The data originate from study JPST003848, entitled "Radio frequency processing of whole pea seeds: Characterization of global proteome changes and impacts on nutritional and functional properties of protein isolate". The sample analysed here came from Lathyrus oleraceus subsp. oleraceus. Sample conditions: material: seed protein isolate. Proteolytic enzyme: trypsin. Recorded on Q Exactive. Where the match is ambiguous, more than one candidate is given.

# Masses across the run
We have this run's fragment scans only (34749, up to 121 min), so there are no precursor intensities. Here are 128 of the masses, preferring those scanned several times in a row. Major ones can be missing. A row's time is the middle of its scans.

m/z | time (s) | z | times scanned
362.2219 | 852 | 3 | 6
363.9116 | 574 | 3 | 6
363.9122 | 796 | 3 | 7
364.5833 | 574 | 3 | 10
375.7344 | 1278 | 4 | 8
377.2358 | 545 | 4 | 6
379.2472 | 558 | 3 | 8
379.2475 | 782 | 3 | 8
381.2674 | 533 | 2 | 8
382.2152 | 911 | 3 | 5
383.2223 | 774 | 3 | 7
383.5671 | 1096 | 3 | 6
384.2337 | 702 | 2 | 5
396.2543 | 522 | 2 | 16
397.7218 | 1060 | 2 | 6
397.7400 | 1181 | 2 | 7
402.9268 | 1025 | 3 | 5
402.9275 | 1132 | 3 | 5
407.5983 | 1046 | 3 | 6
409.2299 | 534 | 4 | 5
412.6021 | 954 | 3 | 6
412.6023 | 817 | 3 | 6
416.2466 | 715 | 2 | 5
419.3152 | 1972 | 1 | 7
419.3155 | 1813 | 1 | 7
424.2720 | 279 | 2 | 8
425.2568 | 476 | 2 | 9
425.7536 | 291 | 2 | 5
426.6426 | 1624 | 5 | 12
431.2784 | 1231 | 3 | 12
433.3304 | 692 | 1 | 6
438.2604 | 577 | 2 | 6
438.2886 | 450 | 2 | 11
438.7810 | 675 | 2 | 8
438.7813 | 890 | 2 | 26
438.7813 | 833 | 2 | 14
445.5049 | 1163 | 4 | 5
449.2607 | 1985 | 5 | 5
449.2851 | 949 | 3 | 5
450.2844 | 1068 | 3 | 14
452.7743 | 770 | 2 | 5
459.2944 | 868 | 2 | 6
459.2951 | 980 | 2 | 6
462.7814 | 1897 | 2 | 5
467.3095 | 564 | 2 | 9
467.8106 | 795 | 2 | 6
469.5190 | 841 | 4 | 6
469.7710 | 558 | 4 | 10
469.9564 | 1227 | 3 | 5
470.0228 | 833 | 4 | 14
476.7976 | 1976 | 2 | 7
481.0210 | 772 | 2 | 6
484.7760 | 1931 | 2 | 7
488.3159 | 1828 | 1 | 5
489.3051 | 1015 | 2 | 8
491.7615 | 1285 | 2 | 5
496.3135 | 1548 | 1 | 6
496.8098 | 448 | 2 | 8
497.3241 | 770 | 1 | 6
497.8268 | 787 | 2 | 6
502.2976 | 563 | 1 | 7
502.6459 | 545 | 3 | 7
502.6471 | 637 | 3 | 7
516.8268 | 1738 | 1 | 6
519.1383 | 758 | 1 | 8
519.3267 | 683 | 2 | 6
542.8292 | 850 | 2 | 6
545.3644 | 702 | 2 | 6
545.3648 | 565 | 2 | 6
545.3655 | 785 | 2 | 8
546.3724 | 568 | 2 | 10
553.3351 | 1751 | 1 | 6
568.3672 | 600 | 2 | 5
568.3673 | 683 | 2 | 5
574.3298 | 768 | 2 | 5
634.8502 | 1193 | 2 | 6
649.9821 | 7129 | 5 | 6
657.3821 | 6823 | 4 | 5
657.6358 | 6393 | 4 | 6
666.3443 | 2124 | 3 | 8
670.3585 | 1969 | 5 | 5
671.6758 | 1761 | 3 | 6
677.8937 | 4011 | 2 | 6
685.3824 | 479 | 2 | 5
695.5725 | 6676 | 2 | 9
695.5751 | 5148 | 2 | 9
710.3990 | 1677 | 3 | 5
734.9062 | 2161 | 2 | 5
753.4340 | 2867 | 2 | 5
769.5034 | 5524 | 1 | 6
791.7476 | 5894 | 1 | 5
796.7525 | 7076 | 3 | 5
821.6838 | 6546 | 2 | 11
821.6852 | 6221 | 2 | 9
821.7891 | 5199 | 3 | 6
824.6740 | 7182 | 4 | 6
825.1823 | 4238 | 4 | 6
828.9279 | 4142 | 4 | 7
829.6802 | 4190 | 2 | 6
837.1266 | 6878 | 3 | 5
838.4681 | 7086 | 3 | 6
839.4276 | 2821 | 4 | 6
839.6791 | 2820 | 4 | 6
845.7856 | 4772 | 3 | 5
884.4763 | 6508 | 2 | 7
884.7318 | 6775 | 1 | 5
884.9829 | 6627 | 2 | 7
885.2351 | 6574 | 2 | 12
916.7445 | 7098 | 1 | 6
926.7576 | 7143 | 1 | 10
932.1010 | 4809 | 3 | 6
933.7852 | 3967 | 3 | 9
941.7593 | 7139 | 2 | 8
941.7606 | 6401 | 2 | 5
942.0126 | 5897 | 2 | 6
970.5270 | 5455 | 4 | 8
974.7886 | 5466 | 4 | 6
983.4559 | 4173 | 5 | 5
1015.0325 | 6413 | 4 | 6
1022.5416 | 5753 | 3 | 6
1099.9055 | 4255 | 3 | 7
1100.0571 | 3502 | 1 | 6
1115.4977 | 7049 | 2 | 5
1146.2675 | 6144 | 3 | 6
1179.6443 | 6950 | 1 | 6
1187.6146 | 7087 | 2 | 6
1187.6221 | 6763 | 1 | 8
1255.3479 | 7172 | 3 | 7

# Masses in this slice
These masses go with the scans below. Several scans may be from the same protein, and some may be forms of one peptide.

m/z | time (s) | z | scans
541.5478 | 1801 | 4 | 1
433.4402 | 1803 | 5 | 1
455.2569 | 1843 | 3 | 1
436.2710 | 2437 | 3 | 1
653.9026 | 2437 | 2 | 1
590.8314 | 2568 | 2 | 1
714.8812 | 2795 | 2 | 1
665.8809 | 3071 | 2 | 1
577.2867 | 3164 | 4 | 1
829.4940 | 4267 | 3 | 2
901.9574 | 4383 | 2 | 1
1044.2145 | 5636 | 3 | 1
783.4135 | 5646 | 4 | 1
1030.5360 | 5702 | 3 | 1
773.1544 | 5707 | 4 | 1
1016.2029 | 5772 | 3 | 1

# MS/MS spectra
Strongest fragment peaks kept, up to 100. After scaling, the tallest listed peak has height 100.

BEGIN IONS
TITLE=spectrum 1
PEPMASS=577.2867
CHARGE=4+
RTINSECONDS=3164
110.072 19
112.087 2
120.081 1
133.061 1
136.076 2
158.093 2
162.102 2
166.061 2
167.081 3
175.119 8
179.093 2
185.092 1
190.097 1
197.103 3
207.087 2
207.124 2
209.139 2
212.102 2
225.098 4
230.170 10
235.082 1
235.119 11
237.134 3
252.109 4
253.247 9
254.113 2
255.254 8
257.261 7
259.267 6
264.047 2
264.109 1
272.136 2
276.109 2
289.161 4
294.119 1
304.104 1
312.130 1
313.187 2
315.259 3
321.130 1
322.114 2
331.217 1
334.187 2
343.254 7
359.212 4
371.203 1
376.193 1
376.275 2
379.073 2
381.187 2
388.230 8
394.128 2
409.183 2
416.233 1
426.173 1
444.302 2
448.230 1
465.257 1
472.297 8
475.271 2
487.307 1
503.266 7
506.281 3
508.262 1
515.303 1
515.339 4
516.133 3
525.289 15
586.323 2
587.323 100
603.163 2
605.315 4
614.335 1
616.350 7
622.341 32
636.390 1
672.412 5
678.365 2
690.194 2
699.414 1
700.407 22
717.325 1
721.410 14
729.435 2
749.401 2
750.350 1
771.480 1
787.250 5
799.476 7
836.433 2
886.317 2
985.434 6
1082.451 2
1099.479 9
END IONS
Top hit: [+229.1629]-LEDIVPSSHNC[+45.9877]DVPHVNR
Chance of being right: 90%
Assignments:
m/z 175.119: y1
m/z 289.161: y2
m/z 388.230: y3
m/z 525.289: y4
m/z 622.341: y5
m/z 721.410: y6
m/z 836.433: y7
m/z 985.434: y8
m/z 1099.479: y9
m/z 343.254: b1
m/z 472.297: b2
m/z 587.323: b3
m/z 700.407: b4
m/z 799.476: b5
m/z 158.093: y1-NH3
m/z 272.136: y2-NH3
m/z 371.203: y3-NH3
m/z 508.262: y4-NH3
m/z 605.315: y5-NH3
m/z 1082.451: y9-NH3
m/z 315.259: a1
m/z 444.302: a2
m/z 672.412: a4
m/z 771.480: a5
m/z 167.081: PS-H2O internal
m/z 185.092: PS internal
m/z 197.103: SH-CO internal
m/z 207.087: SH-H2O internal
m/z 207.124: PH-CO internal
m/z 209.139: HV-CO internal
m/z 225.098: SH internal
m/z 235.119: PH internal
m/z 237.134: HV internal
m/z 252.109: HN internal
m/z 264.047: NC[+45.9877] internal
m/z 294.119: SSH-H2O internal
m/z 312.130: SSH internal
m/z 334.187: VPH internal
m/z 379.073: NC[+45.9877]D internal
m/z 409.183: PSSH internal
m/z 426.173: SSHN internal
m/z 448.230: PHVN internal
m/z 516.133: HNC[+45.9877]D internal
m/z 110.072: immonium H
m/z 112.087: immonium R-NH3
m/z 230.170: tag ion

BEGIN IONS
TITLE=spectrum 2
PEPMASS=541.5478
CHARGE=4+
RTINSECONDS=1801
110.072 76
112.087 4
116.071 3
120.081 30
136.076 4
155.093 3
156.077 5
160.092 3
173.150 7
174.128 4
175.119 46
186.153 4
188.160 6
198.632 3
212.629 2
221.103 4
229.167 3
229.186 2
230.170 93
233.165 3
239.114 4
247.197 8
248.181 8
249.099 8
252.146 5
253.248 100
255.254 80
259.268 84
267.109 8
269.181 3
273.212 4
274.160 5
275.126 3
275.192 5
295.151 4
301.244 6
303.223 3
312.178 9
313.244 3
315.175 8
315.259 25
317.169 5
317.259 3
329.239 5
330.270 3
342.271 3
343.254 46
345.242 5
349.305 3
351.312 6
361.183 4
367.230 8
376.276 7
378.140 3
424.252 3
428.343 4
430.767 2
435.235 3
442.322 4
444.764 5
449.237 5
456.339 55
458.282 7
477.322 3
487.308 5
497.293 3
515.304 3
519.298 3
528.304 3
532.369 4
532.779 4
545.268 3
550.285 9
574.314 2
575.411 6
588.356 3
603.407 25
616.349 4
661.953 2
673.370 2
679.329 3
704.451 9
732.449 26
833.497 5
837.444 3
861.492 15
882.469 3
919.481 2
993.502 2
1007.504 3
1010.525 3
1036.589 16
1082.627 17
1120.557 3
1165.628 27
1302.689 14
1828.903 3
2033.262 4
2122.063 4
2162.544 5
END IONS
Top hit: (+229.16)-ILFEEHEK(+229.16)ETHHR
Chance of being right: 75%
Alternatives: another sequence or form 25%
Assignments:
m/z 175.119: y1
m/z 312.178: y2
m/z 449.237: y3
m/z 550.285: y4
m/z 679.329: y5
m/z 1036.589: y6
m/z 1165.628: y7
m/z 1302.689: y8
m/z 343.254: b1
m/z 456.339: b2
m/z 603.407: b3
m/z 732.449: b4
m/z 861.492: b5
m/z 295.151: y2-NH3
m/z 574.314: y7-H2O++
m/z 315.259: a1
m/z 428.343: a2
m/z 575.411: a3
m/z 704.451: a4
m/z 833.497: a5
m/z 588.356: K(+229.16)ET internal
m/z 616.349: EK(+229.16)E internal
m/z 110.072: immonium H
m/z 112.087: immonium R-NH3
m/z 120.081: immonium F
m/z 230.170: tag ion

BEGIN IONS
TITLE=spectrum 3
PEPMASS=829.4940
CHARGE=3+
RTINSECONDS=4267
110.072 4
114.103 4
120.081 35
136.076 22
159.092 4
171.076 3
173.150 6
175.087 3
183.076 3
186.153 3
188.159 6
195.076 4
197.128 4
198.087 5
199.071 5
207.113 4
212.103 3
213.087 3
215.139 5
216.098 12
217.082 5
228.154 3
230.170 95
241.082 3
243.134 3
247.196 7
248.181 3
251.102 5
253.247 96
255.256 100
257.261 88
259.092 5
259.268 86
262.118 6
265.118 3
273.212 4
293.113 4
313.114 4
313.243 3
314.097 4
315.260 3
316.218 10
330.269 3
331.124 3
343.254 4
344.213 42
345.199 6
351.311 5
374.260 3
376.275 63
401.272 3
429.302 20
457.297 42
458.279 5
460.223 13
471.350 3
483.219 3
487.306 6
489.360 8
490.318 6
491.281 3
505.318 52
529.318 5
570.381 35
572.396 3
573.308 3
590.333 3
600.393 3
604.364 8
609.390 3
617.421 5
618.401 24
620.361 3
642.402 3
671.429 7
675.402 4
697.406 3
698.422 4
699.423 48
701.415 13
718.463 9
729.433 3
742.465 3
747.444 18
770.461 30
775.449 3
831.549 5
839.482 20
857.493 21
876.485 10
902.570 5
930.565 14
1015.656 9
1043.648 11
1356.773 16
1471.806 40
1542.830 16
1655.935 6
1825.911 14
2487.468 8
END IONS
Top hit: (+229.16)-DDLK(+229.16)LPTDDALLTQIK(+229.16)
Chance of being right: 99%
Assignments:
m/z 376.275: y1
m/z 489.360: y2
m/z 617.421: y3
m/z 718.463: y4
m/z 831.549: y5
m/z 1015.656: y7
m/z 345.199: b1
m/z 460.223: b2
m/z 573.308: b3
m/z 930.565: b4
m/z 1043.648: b5
m/z 1356.773: b8
m/z 1471.806: b9
m/z 1542.830: b10
m/z 1655.935: b11
m/z 471.350: y2-H2O
m/z 600.393: y3-NH3
m/z 876.485: b12-NH3++
m/z 902.570: a4
m/z 230.170: tag ion

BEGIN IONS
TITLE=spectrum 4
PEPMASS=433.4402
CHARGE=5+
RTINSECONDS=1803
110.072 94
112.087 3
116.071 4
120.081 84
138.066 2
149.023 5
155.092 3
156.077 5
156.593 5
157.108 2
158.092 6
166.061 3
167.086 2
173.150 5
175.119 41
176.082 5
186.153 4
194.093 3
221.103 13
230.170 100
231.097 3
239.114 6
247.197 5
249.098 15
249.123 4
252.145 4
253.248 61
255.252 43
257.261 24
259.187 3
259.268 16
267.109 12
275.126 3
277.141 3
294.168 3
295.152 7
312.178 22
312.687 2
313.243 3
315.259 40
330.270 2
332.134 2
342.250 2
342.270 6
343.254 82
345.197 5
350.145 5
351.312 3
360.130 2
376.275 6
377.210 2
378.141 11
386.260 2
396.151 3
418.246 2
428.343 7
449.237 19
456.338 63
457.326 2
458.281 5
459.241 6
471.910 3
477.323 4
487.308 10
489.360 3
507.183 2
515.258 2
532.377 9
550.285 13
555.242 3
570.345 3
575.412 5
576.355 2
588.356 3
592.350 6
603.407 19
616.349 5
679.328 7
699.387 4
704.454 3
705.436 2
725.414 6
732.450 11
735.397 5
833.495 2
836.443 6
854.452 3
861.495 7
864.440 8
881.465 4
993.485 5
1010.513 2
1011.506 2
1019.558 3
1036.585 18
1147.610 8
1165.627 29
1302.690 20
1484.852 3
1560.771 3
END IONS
Top hit: (+229.16)-ILFEEHEK(+229.16)ETHHR
Chance of being right: 75%
Alternatives: another sequence or form 25%
Assignments:
m/z 175.119: y1
m/z 312.178: y2
m/z 156.593: y2++
m/z 449.237: y3
m/z 550.285: y4
m/z 679.328: y5
m/z 1036.585: y6
m/z 1165.627: y7
m/z 1302.690: y8
m/z 1560.771: y10
m/z 343.254: b1
m/z 456.338: b2
m/z 603.407: b3
m/z 732.450: b4
m/z 861.495: b5
m/z 1484.852: b8
m/z 157.108: y1-H2O
m/z 158.092: y1-NH3
m/z 294.168: y2-H2O
m/z 295.152: y2-NH3
m/z 1019.558: y6-NH3
m/z 1147.610: y7-H2O
m/z 315.259: a1
m/z 428.343: a2
m/z 575.412: a3
m/z 704.454: a4
m/z 833.495: a5
m/z 221.103: TH-H2O internal
m/z 231.097: ET internal
m/z 239.114: TH internal
m/z 249.098: EH-H2O internal
m/z 267.109: EH internal
m/z 275.126: HH internal
m/z 378.141: EEH-H2O internal
m/z 396.151: EEH internal
m/z 487.308: EK(+229.16) internal
m/z 570.345: K(+229.16)ET-H2O internal
m/z 588.356: K(+229.16)ET internal
m/z 616.349: EK(+229.16)E internal
m/z 725.414: K(+229.16)ETH internal
m/z 110.072: immonium H
m/z 112.087: immonium R-NH3
m/z 120.081: immonium F
m/z 230.170: tag ion

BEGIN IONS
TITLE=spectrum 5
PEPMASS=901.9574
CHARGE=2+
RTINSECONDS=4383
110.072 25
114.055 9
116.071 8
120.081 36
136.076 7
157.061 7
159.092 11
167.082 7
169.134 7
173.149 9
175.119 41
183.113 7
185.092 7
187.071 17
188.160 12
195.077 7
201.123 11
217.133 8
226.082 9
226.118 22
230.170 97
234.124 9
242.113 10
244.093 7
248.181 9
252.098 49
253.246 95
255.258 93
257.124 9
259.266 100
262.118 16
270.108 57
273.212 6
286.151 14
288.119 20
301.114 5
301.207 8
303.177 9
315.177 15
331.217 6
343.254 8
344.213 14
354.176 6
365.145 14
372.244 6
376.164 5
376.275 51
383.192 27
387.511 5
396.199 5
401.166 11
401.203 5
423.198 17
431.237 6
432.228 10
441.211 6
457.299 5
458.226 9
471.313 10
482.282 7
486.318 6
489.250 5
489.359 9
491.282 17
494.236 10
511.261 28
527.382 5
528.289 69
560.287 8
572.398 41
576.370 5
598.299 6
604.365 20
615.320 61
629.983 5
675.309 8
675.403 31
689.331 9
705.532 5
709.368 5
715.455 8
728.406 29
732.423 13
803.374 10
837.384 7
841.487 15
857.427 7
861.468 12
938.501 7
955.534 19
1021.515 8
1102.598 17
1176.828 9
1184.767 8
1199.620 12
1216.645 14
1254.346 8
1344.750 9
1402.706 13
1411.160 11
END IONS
Top hit: (+42.01)-ASSLGENFNLLSPQQR
Chance of being right: 99%
Assignments:
m/z 175.119: y1
m/z 303.177: y2
m/z 431.237: y3
m/z 528.289: y4
m/z 615.320: y5
m/z 728.406: y6
m/z 841.487: y7
m/z 955.534: y8
m/z 1102.598: y9
m/z 1216.645: y10
m/z 1402.706: y12
m/z 114.055: b1
m/z 288.119: b3
m/z 401.203: b4
m/z 458.226: b5
m/z 286.151: y2-NH3
m/z 511.261: y4-NH3
m/z 598.299: y5-NH3
m/z 938.501: y8-NH3
m/z 1199.620: y10-NH3
m/z 270.108: b3-H2O
m/z 383.192: b4-H2O
m/z 301.114: GEN internal
m/z 354.176: PQQ internal
m/z 376.164: NFN internal
m/z 441.211: SPQQ internal
m/z 120.081: immonium F

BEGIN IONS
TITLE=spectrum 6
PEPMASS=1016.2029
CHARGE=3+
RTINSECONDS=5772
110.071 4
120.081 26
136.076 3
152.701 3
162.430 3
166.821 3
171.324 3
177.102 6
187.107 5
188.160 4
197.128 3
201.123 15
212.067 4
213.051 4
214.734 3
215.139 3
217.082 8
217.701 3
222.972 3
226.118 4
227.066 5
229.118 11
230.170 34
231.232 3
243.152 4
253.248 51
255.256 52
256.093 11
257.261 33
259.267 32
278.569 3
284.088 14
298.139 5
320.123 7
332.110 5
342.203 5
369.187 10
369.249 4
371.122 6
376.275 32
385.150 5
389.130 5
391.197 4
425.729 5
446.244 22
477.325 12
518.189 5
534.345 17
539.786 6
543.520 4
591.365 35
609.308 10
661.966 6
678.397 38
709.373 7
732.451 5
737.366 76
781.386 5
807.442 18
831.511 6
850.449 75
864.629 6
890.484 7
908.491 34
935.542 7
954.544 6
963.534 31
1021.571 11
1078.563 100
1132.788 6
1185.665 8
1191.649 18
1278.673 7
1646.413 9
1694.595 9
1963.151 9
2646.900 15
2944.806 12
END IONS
Top hit: (+229.16)-TDYQLIDISEDGFVSLLTESGGTK(+229.16)
Chance of being right: 99%
Assignments:
m/z 376.275: y1
m/z 477.325: y2
m/z 534.345: y3
m/z 591.365: y4
m/z 678.397: y5
m/z 807.442: y6
m/z 908.491: y7
m/z 1021.571: y8
m/z 446.244: b2
m/z 609.308: b3
m/z 737.366: b4
m/z 850.449: b5
m/z 963.534: b6
m/z 1078.563: b7
m/z 1191.649: b8
m/z 1278.673: b9
m/z 890.484: y7-H2O
m/z 709.373: a4
m/z 935.542: a6
m/z 187.107: VS internal
m/z 197.128: LT-H2O internal
m/z 201.123: IS internal
m/z 215.139: LT internal
m/z 217.082: SE internal
m/z 229.118: ID internal
m/z 320.123: DGF internal
m/z 332.110: SED internal
m/z 342.203: LID internal
m/z 389.130: SEDG internal
m/z 391.197: GFVS internal
m/z 120.081: immonium F
m/z 136.076: immonium Y
m/z 230.170: tag ion

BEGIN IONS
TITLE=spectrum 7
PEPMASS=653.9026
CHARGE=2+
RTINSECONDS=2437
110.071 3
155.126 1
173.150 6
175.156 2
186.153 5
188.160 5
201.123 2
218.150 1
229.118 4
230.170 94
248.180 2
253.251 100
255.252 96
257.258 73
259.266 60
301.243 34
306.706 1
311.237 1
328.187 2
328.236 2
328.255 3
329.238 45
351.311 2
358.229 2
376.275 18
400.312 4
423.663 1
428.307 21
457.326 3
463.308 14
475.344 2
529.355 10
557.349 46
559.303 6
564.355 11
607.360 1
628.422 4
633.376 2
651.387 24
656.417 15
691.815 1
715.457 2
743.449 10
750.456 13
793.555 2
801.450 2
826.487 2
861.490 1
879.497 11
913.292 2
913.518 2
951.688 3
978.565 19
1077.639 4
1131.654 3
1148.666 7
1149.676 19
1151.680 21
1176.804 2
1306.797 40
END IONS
Top hit: (+229.16)-VVEVSTSK(+229.16)
Chance of being right: 99%
Assignments:
m/z 376.275: y1
m/z 463.308: y2
m/z 564.355: y3
m/z 651.387: y4
m/z 750.456: y5
m/z 879.497: y6
m/z 978.565: y7
m/z 329.238: b1
m/z 428.307: b2
m/z 557.349: b3
m/z 656.417: b4
m/z 743.449: b5
m/z 633.376: y4-H2O
m/z 861.490: y6-H2O
m/z 826.487: b6-H2O
m/z 913.518: b7-H2O
m/z 301.243: a1
m/z 400.312: a2
m/z 529.355: a3
m/z 628.422: a4
m/z 715.457: a5
m/z 1306.797: precursor
m/z 328.187: VEV internal
m/z 230.170: tag ion

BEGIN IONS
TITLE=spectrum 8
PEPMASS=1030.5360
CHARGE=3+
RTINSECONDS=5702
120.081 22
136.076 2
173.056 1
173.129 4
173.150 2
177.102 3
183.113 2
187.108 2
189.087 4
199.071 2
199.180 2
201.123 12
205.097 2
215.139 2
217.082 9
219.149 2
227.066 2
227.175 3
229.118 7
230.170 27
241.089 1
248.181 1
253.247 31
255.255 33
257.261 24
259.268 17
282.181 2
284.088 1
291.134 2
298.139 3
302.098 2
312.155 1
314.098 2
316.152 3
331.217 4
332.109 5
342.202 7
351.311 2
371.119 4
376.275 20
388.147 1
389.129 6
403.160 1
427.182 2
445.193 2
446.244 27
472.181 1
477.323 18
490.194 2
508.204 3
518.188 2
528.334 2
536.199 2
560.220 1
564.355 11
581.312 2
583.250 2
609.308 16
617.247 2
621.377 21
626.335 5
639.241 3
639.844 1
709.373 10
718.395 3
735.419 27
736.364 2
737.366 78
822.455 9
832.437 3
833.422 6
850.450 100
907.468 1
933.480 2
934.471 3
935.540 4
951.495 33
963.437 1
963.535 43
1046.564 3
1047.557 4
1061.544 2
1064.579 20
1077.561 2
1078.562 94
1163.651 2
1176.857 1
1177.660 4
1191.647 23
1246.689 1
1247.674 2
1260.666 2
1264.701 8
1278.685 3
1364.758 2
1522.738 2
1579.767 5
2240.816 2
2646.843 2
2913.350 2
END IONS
Top hit: (+229.16)-TDYQLIDISEDGFVSLLTDNGSTK(+229.16)
Chance of being right: 99%
Assignments:
m/z 376.275: y1
m/z 477.323: y2
m/z 564.355: y3
m/z 621.377: y4
m/z 735.419: y5
m/z 951.495: y7
m/z 1064.579: y8
m/z 1177.660: y9
m/z 1264.701: y10
m/z 331.217: b1
m/z 446.244: b2
m/z 609.308: b3
m/z 737.366: b4
m/z 850.450: b5
m/z 963.535: b6
m/z 1078.562: b7
m/z 1191.647: b8
m/z 1278.685: b9
m/z 1522.738: b11
m/z 1579.767: b12
m/z 718.395: y5-NH3
m/z 933.480: y7-H2O
m/z 934.471: y7-NH3
m/z 1046.564: y8-H2O
m/z 1047.557: y8-NH3
m/z 1246.689: y10-H2O
m/z 1247.674: y10-NH3
m/z 832.437: b5-H2O
m/z 833.422: b5-NH3
m/z 1061.544: b7-NH3
m/z 1260.666: b9-H2O
m/z 581.312: a3
m/z 709.373: a4
m/z 822.455: a5
m/z 935.540: a6
m/z 1163.651: a8
m/z 173.056: DG internal
m/z 173.129: IS-CO internal
m/z 177.102: GF-CO internal
m/z 183.113: IS-H2O internal
m/z 187.108: VS internal
m/z 189.087: ST internal
m/z 199.071: SE-H2O internal
m/z 199.180: LI-CO internal
m/z 201.123: IS internal
m/z 205.097: GF internal
m/z 215.139: LT internal
m/z 217.082: SE internal
m/z 227.175: LI internal
m/z 229.118: ID internal
m/z 284.088: EDG-H2O internal
m/z 298.139: DIS-H2O internal
m/z 302.098: EDG internal
m/z 314.098: SED-H2O internal
m/z 316.152: DIS internal
m/z 332.109: SED internal
m/z 342.202: LID internal
m/z 388.147: TDNG internal
m/z 389.129: SEDG internal
m/z 445.193: DISE internal
m/z 120.081: immonium F
m/z 136.076: immonium Y
m/z 230.170: tag ion

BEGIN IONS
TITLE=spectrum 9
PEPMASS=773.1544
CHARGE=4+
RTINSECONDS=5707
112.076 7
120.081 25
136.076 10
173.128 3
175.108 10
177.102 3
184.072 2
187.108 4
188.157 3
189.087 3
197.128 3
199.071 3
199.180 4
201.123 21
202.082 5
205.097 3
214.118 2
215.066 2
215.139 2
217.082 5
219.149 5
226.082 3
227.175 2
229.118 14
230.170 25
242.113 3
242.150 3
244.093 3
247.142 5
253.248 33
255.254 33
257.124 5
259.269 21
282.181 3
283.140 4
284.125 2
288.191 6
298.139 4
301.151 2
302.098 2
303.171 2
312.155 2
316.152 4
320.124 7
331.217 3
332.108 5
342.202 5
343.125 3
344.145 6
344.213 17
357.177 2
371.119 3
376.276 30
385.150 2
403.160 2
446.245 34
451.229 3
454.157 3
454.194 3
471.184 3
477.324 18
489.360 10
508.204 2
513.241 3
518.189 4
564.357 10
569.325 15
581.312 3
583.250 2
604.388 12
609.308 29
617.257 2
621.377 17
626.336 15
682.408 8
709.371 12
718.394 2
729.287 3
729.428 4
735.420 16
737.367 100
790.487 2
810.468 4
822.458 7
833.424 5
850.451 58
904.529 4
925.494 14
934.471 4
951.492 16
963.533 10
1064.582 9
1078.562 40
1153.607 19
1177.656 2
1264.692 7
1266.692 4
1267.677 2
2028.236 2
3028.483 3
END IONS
The same neutral mass as scan 8, at another charge and at about the same time. Shared peaks include scan 8's y2, y3, y4, y5, y7, y8, y9 and y10.
Top hit: (+229.16)-TDYQLIDISEDGFVSLLTDNGSTK(+229.16)
Chance of being right: 99%
Assignments:
m/z 376.276: y1
m/z 477.324: y2
m/z 564.357: y3
m/z 621.377: y4
m/z 735.420: y5
m/z 951.492: y7
m/z 1064.582: y8
m/z 1177.656: y9
m/z 1264.692: y10
m/z 331.217: b1
m/z 446.245: b2
m/z 609.308: b3
m/z 737.367: b4
m/z 850.451: b5
m/z 963.533: b6
m/z 1078.562: b7
m/z 718.394: y5-NH3
m/z 934.471: y7-NH3
m/z 833.424: b5-NH3
m/z 581.312: a3
m/z 709.371: a4
m/z 822.458: a5
m/z 173.128: IS-CO internal
m/z 177.102: GF-CO internal
m/z 187.108: VS internal
m/z 189.087: ST internal
m/z 197.128: LT-H2O internal
m/z 199.071: SE-H2O internal
m/z 199.180: LI-CO internal
m/z 201.123: IS internal
m/z 205.097: GF internal
m/z 215.139: LT internal
m/z 217.082: SE internal
m/z 219.149: FV-CO internal
m/z 227.175: LI internal
m/z 229.118: ID internal
m/z 242.150: QL internal
m/z 247.142: FV internal
m/z 298.139: DIS-H2O internal
m/z 302.098: EDG internal
m/z 316.152: DIS internal
m/z 320.124: DGF internal
m/z 332.108: SED internal
m/z 342.202: LID internal
m/z 120.081: immonium F
m/z 136.076: immonium Y
m/z 230.170: tag ion

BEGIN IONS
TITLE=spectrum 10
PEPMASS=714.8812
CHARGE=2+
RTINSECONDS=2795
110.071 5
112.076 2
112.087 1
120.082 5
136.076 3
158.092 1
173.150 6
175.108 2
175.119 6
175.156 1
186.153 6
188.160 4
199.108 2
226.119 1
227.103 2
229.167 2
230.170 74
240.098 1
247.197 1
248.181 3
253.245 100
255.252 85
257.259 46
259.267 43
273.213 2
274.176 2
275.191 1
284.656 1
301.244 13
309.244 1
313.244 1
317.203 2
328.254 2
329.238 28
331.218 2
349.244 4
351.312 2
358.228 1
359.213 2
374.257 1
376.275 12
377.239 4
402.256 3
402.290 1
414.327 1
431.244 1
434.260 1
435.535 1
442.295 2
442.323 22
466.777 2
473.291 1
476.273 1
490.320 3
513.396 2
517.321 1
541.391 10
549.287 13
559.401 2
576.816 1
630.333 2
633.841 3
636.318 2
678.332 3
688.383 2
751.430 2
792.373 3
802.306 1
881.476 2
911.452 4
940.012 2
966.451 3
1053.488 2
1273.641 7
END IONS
Top hit: (+229.16)-FGDENFNK(+229.16)
Chance of being right: 90%
Assignments:
m/z 376.275: y1
m/z 490.320: y2
m/z 751.430: y4
m/z 377.239: b1
m/z 434.260: b2
m/z 549.287: b3
m/z 678.332: b4
m/z 792.373: b5
m/z 1053.488: b7
m/z 473.291: y2-NH3
m/z 349.244: a1
m/z 120.082: immonium F
m/z 230.170: tag ion

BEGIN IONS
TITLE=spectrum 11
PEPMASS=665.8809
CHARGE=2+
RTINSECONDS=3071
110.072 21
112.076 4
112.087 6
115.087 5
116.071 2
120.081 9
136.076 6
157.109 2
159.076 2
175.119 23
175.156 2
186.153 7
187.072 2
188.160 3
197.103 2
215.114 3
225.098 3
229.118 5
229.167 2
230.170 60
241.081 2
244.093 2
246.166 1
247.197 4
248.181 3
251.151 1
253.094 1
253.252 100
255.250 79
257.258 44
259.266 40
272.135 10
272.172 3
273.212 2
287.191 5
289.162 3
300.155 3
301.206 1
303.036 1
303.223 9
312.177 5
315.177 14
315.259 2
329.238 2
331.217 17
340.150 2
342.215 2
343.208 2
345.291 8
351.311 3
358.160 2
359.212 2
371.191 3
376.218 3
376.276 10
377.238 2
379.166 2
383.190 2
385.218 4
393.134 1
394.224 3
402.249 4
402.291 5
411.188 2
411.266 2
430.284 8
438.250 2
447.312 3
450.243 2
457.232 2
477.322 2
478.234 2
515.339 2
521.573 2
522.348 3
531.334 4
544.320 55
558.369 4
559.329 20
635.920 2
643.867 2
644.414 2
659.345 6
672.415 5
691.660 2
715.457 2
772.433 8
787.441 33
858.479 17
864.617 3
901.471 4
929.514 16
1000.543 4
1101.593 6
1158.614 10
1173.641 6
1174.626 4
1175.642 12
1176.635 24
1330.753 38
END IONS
Top hit: (+229.16)-TVELDAALGGR
Chance of being right: 99%
Assignments:
m/z 175.119: y1
m/z 289.162: y3
m/z 402.249: y4
m/z 544.320: y6
m/z 659.345: y7
m/z 772.433: y8
m/z 901.471: y9
m/z 1000.543: y10
m/z 331.217: b1
m/z 430.284: b2
m/z 559.329: b3
m/z 672.415: b4
m/z 787.441: b5
m/z 858.479: b6
m/z 929.514: b7
m/z 157.109: y1-H2O
m/z 215.114: y2-NH3
m/z 272.135: y3-NH3
m/z 385.218: y4-NH3
m/z 303.223: a1
m/z 402.291: a2
m/z 531.334: a3
m/z 644.414: a4
m/z 1330.753: precursor
m/z 300.155: LDA internal
m/z 340.150: ELD-H2O internal
m/z 358.160: ELD internal
m/z 371.191: LDAA internal
m/z 457.232: VELD internal
m/z 112.087: immonium R-NH3
m/z 230.170: tag ion

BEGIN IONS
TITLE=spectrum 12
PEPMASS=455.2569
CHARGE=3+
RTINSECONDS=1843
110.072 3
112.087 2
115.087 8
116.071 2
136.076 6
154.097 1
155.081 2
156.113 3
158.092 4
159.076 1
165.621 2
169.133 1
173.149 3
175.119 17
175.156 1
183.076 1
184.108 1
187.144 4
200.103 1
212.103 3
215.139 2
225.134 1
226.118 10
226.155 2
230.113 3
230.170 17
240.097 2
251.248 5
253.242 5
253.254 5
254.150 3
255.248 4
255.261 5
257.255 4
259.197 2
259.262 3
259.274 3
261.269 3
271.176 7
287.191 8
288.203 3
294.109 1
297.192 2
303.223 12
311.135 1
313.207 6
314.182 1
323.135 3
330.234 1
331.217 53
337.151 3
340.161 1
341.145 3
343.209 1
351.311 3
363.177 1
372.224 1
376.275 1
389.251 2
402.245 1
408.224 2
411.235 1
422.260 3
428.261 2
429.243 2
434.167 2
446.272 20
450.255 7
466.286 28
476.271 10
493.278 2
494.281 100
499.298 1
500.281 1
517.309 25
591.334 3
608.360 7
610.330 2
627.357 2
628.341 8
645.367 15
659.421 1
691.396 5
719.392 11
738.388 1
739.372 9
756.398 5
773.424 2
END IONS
Top hit: (+229.16)-TYPQQAGTIR
Chance of being right: 99%
Assignments:
m/z 175.119: y1
m/z 288.203: y2
m/z 389.251: y3
m/z 446.272: y4
m/z 517.309: y5
m/z 645.367: y6
m/z 773.424: y7
m/z 331.217: b1
m/z 494.281: b2
m/z 591.334: b3
m/z 719.392: b4
m/z 158.092: y1-NH3
m/z 271.176: y2-NH3
m/z 372.224: y3-NH3
m/z 428.261: y4-H2O
m/z 429.243: y4-NH3
m/z 499.298: y5-H2O
m/z 500.281: y5-NH3
m/z 627.357: y6-H2O
m/z 628.341: y6-NH3
m/z 314.182: y6-H2O++
m/z 756.398: y7-NH3
m/z 476.271: b2-H2O
m/z 303.223: a1
m/z 466.286: a2
m/z 691.396: a4
m/z 159.076: GT internal
m/z 187.144: TI-CO internal
m/z 200.103: QA internal
m/z 212.103: AGT-H2O internal
m/z 215.139: TI internal
m/z 226.118: PQ internal
m/z 230.113: AGT internal
m/z 112.087: immonium R-NH3
m/z 136.076: immonium Y
m/z 230.170: tag ion

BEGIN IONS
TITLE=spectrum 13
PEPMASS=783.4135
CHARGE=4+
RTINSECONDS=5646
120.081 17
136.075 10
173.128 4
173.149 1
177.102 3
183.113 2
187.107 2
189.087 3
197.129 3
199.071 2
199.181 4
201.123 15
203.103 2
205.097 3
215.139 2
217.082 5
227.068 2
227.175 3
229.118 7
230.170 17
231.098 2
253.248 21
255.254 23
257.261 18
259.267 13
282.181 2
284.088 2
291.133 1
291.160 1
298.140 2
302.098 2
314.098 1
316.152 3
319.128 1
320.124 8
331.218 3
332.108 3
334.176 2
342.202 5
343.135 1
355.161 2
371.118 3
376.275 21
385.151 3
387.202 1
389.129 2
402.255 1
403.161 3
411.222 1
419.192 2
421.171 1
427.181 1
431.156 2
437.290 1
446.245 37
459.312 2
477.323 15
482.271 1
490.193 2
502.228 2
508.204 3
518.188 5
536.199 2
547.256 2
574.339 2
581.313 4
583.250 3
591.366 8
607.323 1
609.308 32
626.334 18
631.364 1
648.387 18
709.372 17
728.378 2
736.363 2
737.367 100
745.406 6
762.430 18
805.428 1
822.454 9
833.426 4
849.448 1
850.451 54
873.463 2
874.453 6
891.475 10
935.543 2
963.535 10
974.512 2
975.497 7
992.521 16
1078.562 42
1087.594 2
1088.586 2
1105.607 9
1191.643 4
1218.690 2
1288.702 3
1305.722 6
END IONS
Top hit: (+229.16)-TDYQLIDISEDGFVSLLTENGNTK(+229.16)
Chance of being right: 99%
Assignments:
m/z 376.275: y1
m/z 477.323: y2
m/z 591.366: y3
m/z 648.387: y4
m/z 762.430: y5
m/z 891.475: y6
m/z 992.521: y7
m/z 1105.607: y8
m/z 1218.690: y9
m/z 1305.722: y10
m/z 331.218: b1
m/z 446.245: b2
m/z 609.308: b3
m/z 737.367: b4
m/z 850.451: b5
m/z 963.535: b6
m/z 1078.562: b7
m/z 1191.643: b8
m/z 459.312: y2-H2O
m/z 574.339: y3-NH3
m/z 631.364: y4-NH3
m/z 745.406: y5-NH3
m/z 873.463: y6-H2O
m/z 874.453: y6-NH3
m/z 974.512: y7-H2O
m/z 975.497: y7-NH3
m/z 1087.594: y8-H2O
m/z 1088.586: y8-NH3
m/z 1288.702: y10-NH3
m/z 833.426: b5-NH3
m/z 581.313: a3
m/z 709.372: a4
m/z 822.454: a5
m/z 935.543: a6
m/z 173.128: IS-CO internal
m/z 177.102: GF-CO internal
m/z 183.113: IS-H2O internal
m/z 187.107: VS internal
m/z 189.087: SE-CO internal
m/z 197.129: LT-H2O internal
m/z 199.071: SE-H2O internal
m/z 199.181: LI-CO internal
m/z 201.123: IS internal
m/z 203.103: TE-CO internal
m/z 205.097: GF internal
m/z 215.139: LT internal
m/z 217.082: SE internal
m/z 227.175: LI internal
m/z 229.118: ID internal
m/z 231.098: TE internal
m/z 284.088: EDG-H2O internal
m/z 298.140: DIS-H2O internal
m/z 302.098: EDG internal
m/z 314.098: SED-H2O internal
m/z 316.152: DIS internal
m/z 320.124: DGF internal
m/z 332.108: SED internal
m/z 334.176: FVS internal
m/z 342.202: LID internal
m/z 389.129: SEDG internal
m/z 419.192: DGFV internal
m/z 120.081: immonium F
m/z 136.075: immonium Y
m/z 230.170: tag ion

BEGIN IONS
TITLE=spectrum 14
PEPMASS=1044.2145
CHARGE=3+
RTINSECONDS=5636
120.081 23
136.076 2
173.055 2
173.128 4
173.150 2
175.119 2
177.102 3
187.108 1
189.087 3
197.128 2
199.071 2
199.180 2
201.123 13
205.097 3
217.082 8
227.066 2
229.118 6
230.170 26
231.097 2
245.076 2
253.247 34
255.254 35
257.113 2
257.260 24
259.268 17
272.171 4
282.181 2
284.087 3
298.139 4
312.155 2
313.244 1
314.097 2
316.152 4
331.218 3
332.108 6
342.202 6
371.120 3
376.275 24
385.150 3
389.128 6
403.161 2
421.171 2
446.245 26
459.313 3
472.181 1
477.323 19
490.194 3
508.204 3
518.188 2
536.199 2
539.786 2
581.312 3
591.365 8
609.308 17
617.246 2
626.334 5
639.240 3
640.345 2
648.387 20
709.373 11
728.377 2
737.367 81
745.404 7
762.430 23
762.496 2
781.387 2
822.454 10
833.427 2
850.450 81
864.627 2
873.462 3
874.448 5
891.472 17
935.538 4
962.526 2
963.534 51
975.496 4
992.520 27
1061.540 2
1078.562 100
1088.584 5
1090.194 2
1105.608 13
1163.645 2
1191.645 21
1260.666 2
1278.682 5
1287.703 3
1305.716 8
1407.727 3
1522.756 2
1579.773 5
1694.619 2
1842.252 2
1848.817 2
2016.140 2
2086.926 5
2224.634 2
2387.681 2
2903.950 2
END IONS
Same neutral mass as scan 13, at another charge and at about the same time. Shared peaks include that scan's y2, y3, y4, y5, y6, y7, y8 and y10.
Top hit: (+229.16)-TDYQLIDISEDGFVSLLTENGNTK(+229.16)
Chance of being right: 99%
Assignments:
m/z 376.275: y1
m/z 477.323: y2
m/z 591.365: y3
m/z 648.387: y4
m/z 762.430: y5
m/z 891.472: y6
m/z 992.520: y7
m/z 1105.608: y8
m/z 1305.716: y10
m/z 331.218: b1
m/z 446.245: b2
m/z 609.308: b3
m/z 737.367: b4
m/z 850.450: b5
m/z 963.534: b6
m/z 1078.562: b7
m/z 1191.645: b8
m/z 1278.682: b9
m/z 1407.727: b10
m/z 1522.756: b11
m/z 1579.773: b12
m/z 459.313: y2-H2O
m/z 745.404: y5-NH3
m/z 873.462: y6-H2O
m/z 874.448: y6-NH3
m/z 975.496: y7-NH3
m/z 1088.584: y8-NH3
m/z 1287.703: y10-H2O
m/z 833.427: b5-NH3
m/z 1061.540: b7-NH3
m/z 1260.666: b9-H2O
m/z 581.312: a3
m/z 709.373: a4
m/z 822.454: a5
m/z 935.538: a6
m/z 1163.645: a8
m/z 173.055: DG internal
m/z 173.128: IS-CO internal
m/z 177.102: GF-CO internal
m/z 187.108: VS internal
m/z 189.087: SE-CO internal
m/z 199.071: SE-H2O internal
m/z 201.123: IS internal
m/z 205.097: GF internal
m/z 217.082: SE internal
m/z 227.066: ED-H2O internal
m/z 229.118: ID internal
m/z 231.097: TE internal
m/z 245.076: ED internal
m/z 298.139: DIS-H2O internal
m/z 314.097: SED-H2O internal
m/z 316.152: DIS internal
m/z 332.108: SED internal
m/z 342.202: LID internal
m/z 389.128: SEDG internal
m/z 120.081: immonium F
m/z 136.076: immonium Y
m/z 230.170: tag ion

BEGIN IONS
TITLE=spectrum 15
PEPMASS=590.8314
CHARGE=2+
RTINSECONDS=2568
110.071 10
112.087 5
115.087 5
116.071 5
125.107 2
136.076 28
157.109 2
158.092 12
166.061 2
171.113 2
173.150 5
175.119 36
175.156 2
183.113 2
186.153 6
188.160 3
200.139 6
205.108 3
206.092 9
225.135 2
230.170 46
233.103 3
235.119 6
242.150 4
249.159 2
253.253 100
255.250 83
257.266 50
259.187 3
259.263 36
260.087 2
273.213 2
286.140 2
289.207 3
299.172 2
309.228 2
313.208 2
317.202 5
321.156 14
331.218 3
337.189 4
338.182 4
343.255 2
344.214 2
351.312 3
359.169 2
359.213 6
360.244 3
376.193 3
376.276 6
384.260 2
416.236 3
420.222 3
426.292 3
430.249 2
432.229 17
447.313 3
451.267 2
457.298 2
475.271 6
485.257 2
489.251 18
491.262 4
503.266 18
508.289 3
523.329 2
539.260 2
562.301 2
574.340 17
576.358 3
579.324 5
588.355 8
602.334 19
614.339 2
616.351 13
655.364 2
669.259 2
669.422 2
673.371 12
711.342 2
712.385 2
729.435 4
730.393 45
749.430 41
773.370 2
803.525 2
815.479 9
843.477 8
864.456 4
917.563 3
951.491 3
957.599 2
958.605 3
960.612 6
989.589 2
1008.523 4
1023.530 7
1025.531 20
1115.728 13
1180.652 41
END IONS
Top hit: (+229.16)-SDGIAGLYR
Chance of being right: 99%
Assignments:
m/z 175.119: y1
m/z 338.182: y2
m/z 451.267: y3
m/z 508.289: y4
m/z 579.324: y5
m/z 749.430: y7
m/z 864.456: y8
m/z 317.202: b1
m/z 432.229: b2
m/z 489.251: b3
m/z 602.334: b4
m/z 673.371: b5
m/z 730.393: b6
m/z 843.477: b7
m/z 157.109: y1-H2O
m/z 158.092: y1-NH3
m/z 321.156: y2-NH3
m/z 491.262: y4-NH3
m/z 562.301: y5-NH3
m/z 655.364: b5-H2O
m/z 712.385: b6-H2O
m/z 289.207: a1
m/z 574.340: a4
m/z 815.479: a7
m/z 1180.652: precursor
m/z 242.150: GIA internal
m/z 286.140: DGI internal
m/z 299.172: GIAG internal
m/z 112.087: immonium R-NH3
m/z 136.076: immonium Y
m/z 230.170: tag ion

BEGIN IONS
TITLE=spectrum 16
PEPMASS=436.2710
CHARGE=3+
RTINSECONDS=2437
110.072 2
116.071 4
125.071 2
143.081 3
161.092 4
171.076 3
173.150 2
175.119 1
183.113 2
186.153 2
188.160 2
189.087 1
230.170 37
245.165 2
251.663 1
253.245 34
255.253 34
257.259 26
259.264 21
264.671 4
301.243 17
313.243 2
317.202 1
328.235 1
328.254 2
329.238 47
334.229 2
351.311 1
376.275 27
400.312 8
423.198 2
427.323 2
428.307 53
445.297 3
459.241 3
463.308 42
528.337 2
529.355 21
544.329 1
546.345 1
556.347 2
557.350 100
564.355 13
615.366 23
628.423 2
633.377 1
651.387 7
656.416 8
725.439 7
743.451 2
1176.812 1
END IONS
The same neutral mass as scan 7, at another charge and at about the same time. Recurring here: that scan's b2, b3, b4, b5, y1, y2, y3 and y4.
Top hit: (+229.16)-VVEVSTSK(+229.16)
Chance of being right: 99%
Assignments:
m/z 376.275: y1
m/z 463.308: y2
m/z 564.355: y3
m/z 651.387: y4
m/z 329.238: b1
m/z 428.307: b2
m/z 557.350: b3
m/z 656.416: b4
m/z 743.451: b5
m/z 445.297: y2-H2O
m/z 546.345: y3-H2O
m/z 633.377: y4-H2O
m/z 725.439: b5-H2O
m/z 301.243: a1
m/z 400.312: a2
m/z 529.355: a3
m/z 628.423: a4
m/z 161.092: ST-CO internal
m/z 171.076: ST-H2O internal
m/z 189.087: ST internal
m/z 230.170: tag ion

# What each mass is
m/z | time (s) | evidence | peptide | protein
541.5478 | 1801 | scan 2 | (+229.16)-ILFEEHEK(+229.16)ETHHR (uncertain) | -
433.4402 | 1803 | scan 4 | (+229.16)-ILFEEHEK(+229.16)ETHHR (uncertain) | -
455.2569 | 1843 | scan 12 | (+229.16)-TYPQQAGTIR | Eukaryotic translation initiation factor 5A (A0A9D4XAK2)
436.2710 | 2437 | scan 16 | (+229.16)-VVEVSTSK(+229.16) | Eukaryotic translation initiation factor 5A (A0A9D4XAK2)
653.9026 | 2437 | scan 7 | (+229.16)-VVEVSTSK(+229.16) | Eukaryotic translation initiation factor 5A (A0A9D4XAK2)
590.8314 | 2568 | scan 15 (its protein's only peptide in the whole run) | (+229.16)-SDGIAGLYR | ADP/ATP translocase (A0A9D4ZZ34) (rests on one peptide)
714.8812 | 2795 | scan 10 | (+229.16)-FGDENFNK(+229.16) | UTP-monosaccharide-1-phosphate uridylyltransferase (A0A9D5AHL3)
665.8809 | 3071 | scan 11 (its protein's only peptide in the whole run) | (+229.16)-TVELDAALGGR | Villin-4 (A0A9D5GYM0) (rests on one peptide)
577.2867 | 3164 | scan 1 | [+229.1629]-LEDIVPSSHNC[+45.9877]DVPHVNR | Eukaryotic translation initiation factor 5A (A0A9D4XAK2)
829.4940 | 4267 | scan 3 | (+229.16)-DDLK(+229.16)LPTDDALLTQIK(+229.16) | a variant or close relative of Eukaryotic translation initiation factor 5A (A0A9D4XAK2)
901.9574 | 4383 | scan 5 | (+42.01)-ASSLGENFNLLSPQQR | UTP-monosaccharide-1-phosphate uridylyltransferase (A0A9D5AHL3)
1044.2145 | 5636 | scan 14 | (+229.16)-TDYQLIDISEDGFVSLLTENGNTK(+229.16) | Eukaryotic translation initiation factor 5A (A0A9D4XAK2)
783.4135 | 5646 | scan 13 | (+229.16)-TDYQLIDISEDGFVSLLTENGNTK(+229.16) | Eukaryotic translation initiation factor 5A (A0A9D4XAK2)
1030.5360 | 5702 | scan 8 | (+229.16)-TDYQLIDISEDGFVSLLTDNGSTK(+229.16) | a variant or close relative of Eukaryotic translation initiation factor 5A (A0A9D4XAK2)
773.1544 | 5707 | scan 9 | (+229.16)-TDYQLIDISEDGFVSLLTDNGSTK(+229.16) | a variant or close relative of Eukaryotic translation initiation factor 5A (A0A9D4XAK2)
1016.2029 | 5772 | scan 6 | (+229.16)-TDYQLIDISEDGFVSLLTESGGTK(+229.16) | a variant or close relative of Eukaryotic translation initiation factor 5A (A0A9D4XAK2)

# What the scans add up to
- Scans 1, 3, 6, 7, 8, 9, 12, 13, 14 and 16: 7 peptides of Eukaryotic translation initiation factor 5A (KIW84_041609, A0A9D4XAK2) or of its close relatives.
- Scans 5 and 10: 2 peptides of UTP-monosaccharide-1-phosphate uridylyltransferase (KIW84_052563, A0A9D5AHL3). These scans cover residues 2-17 and 99-106 of its 600 residues.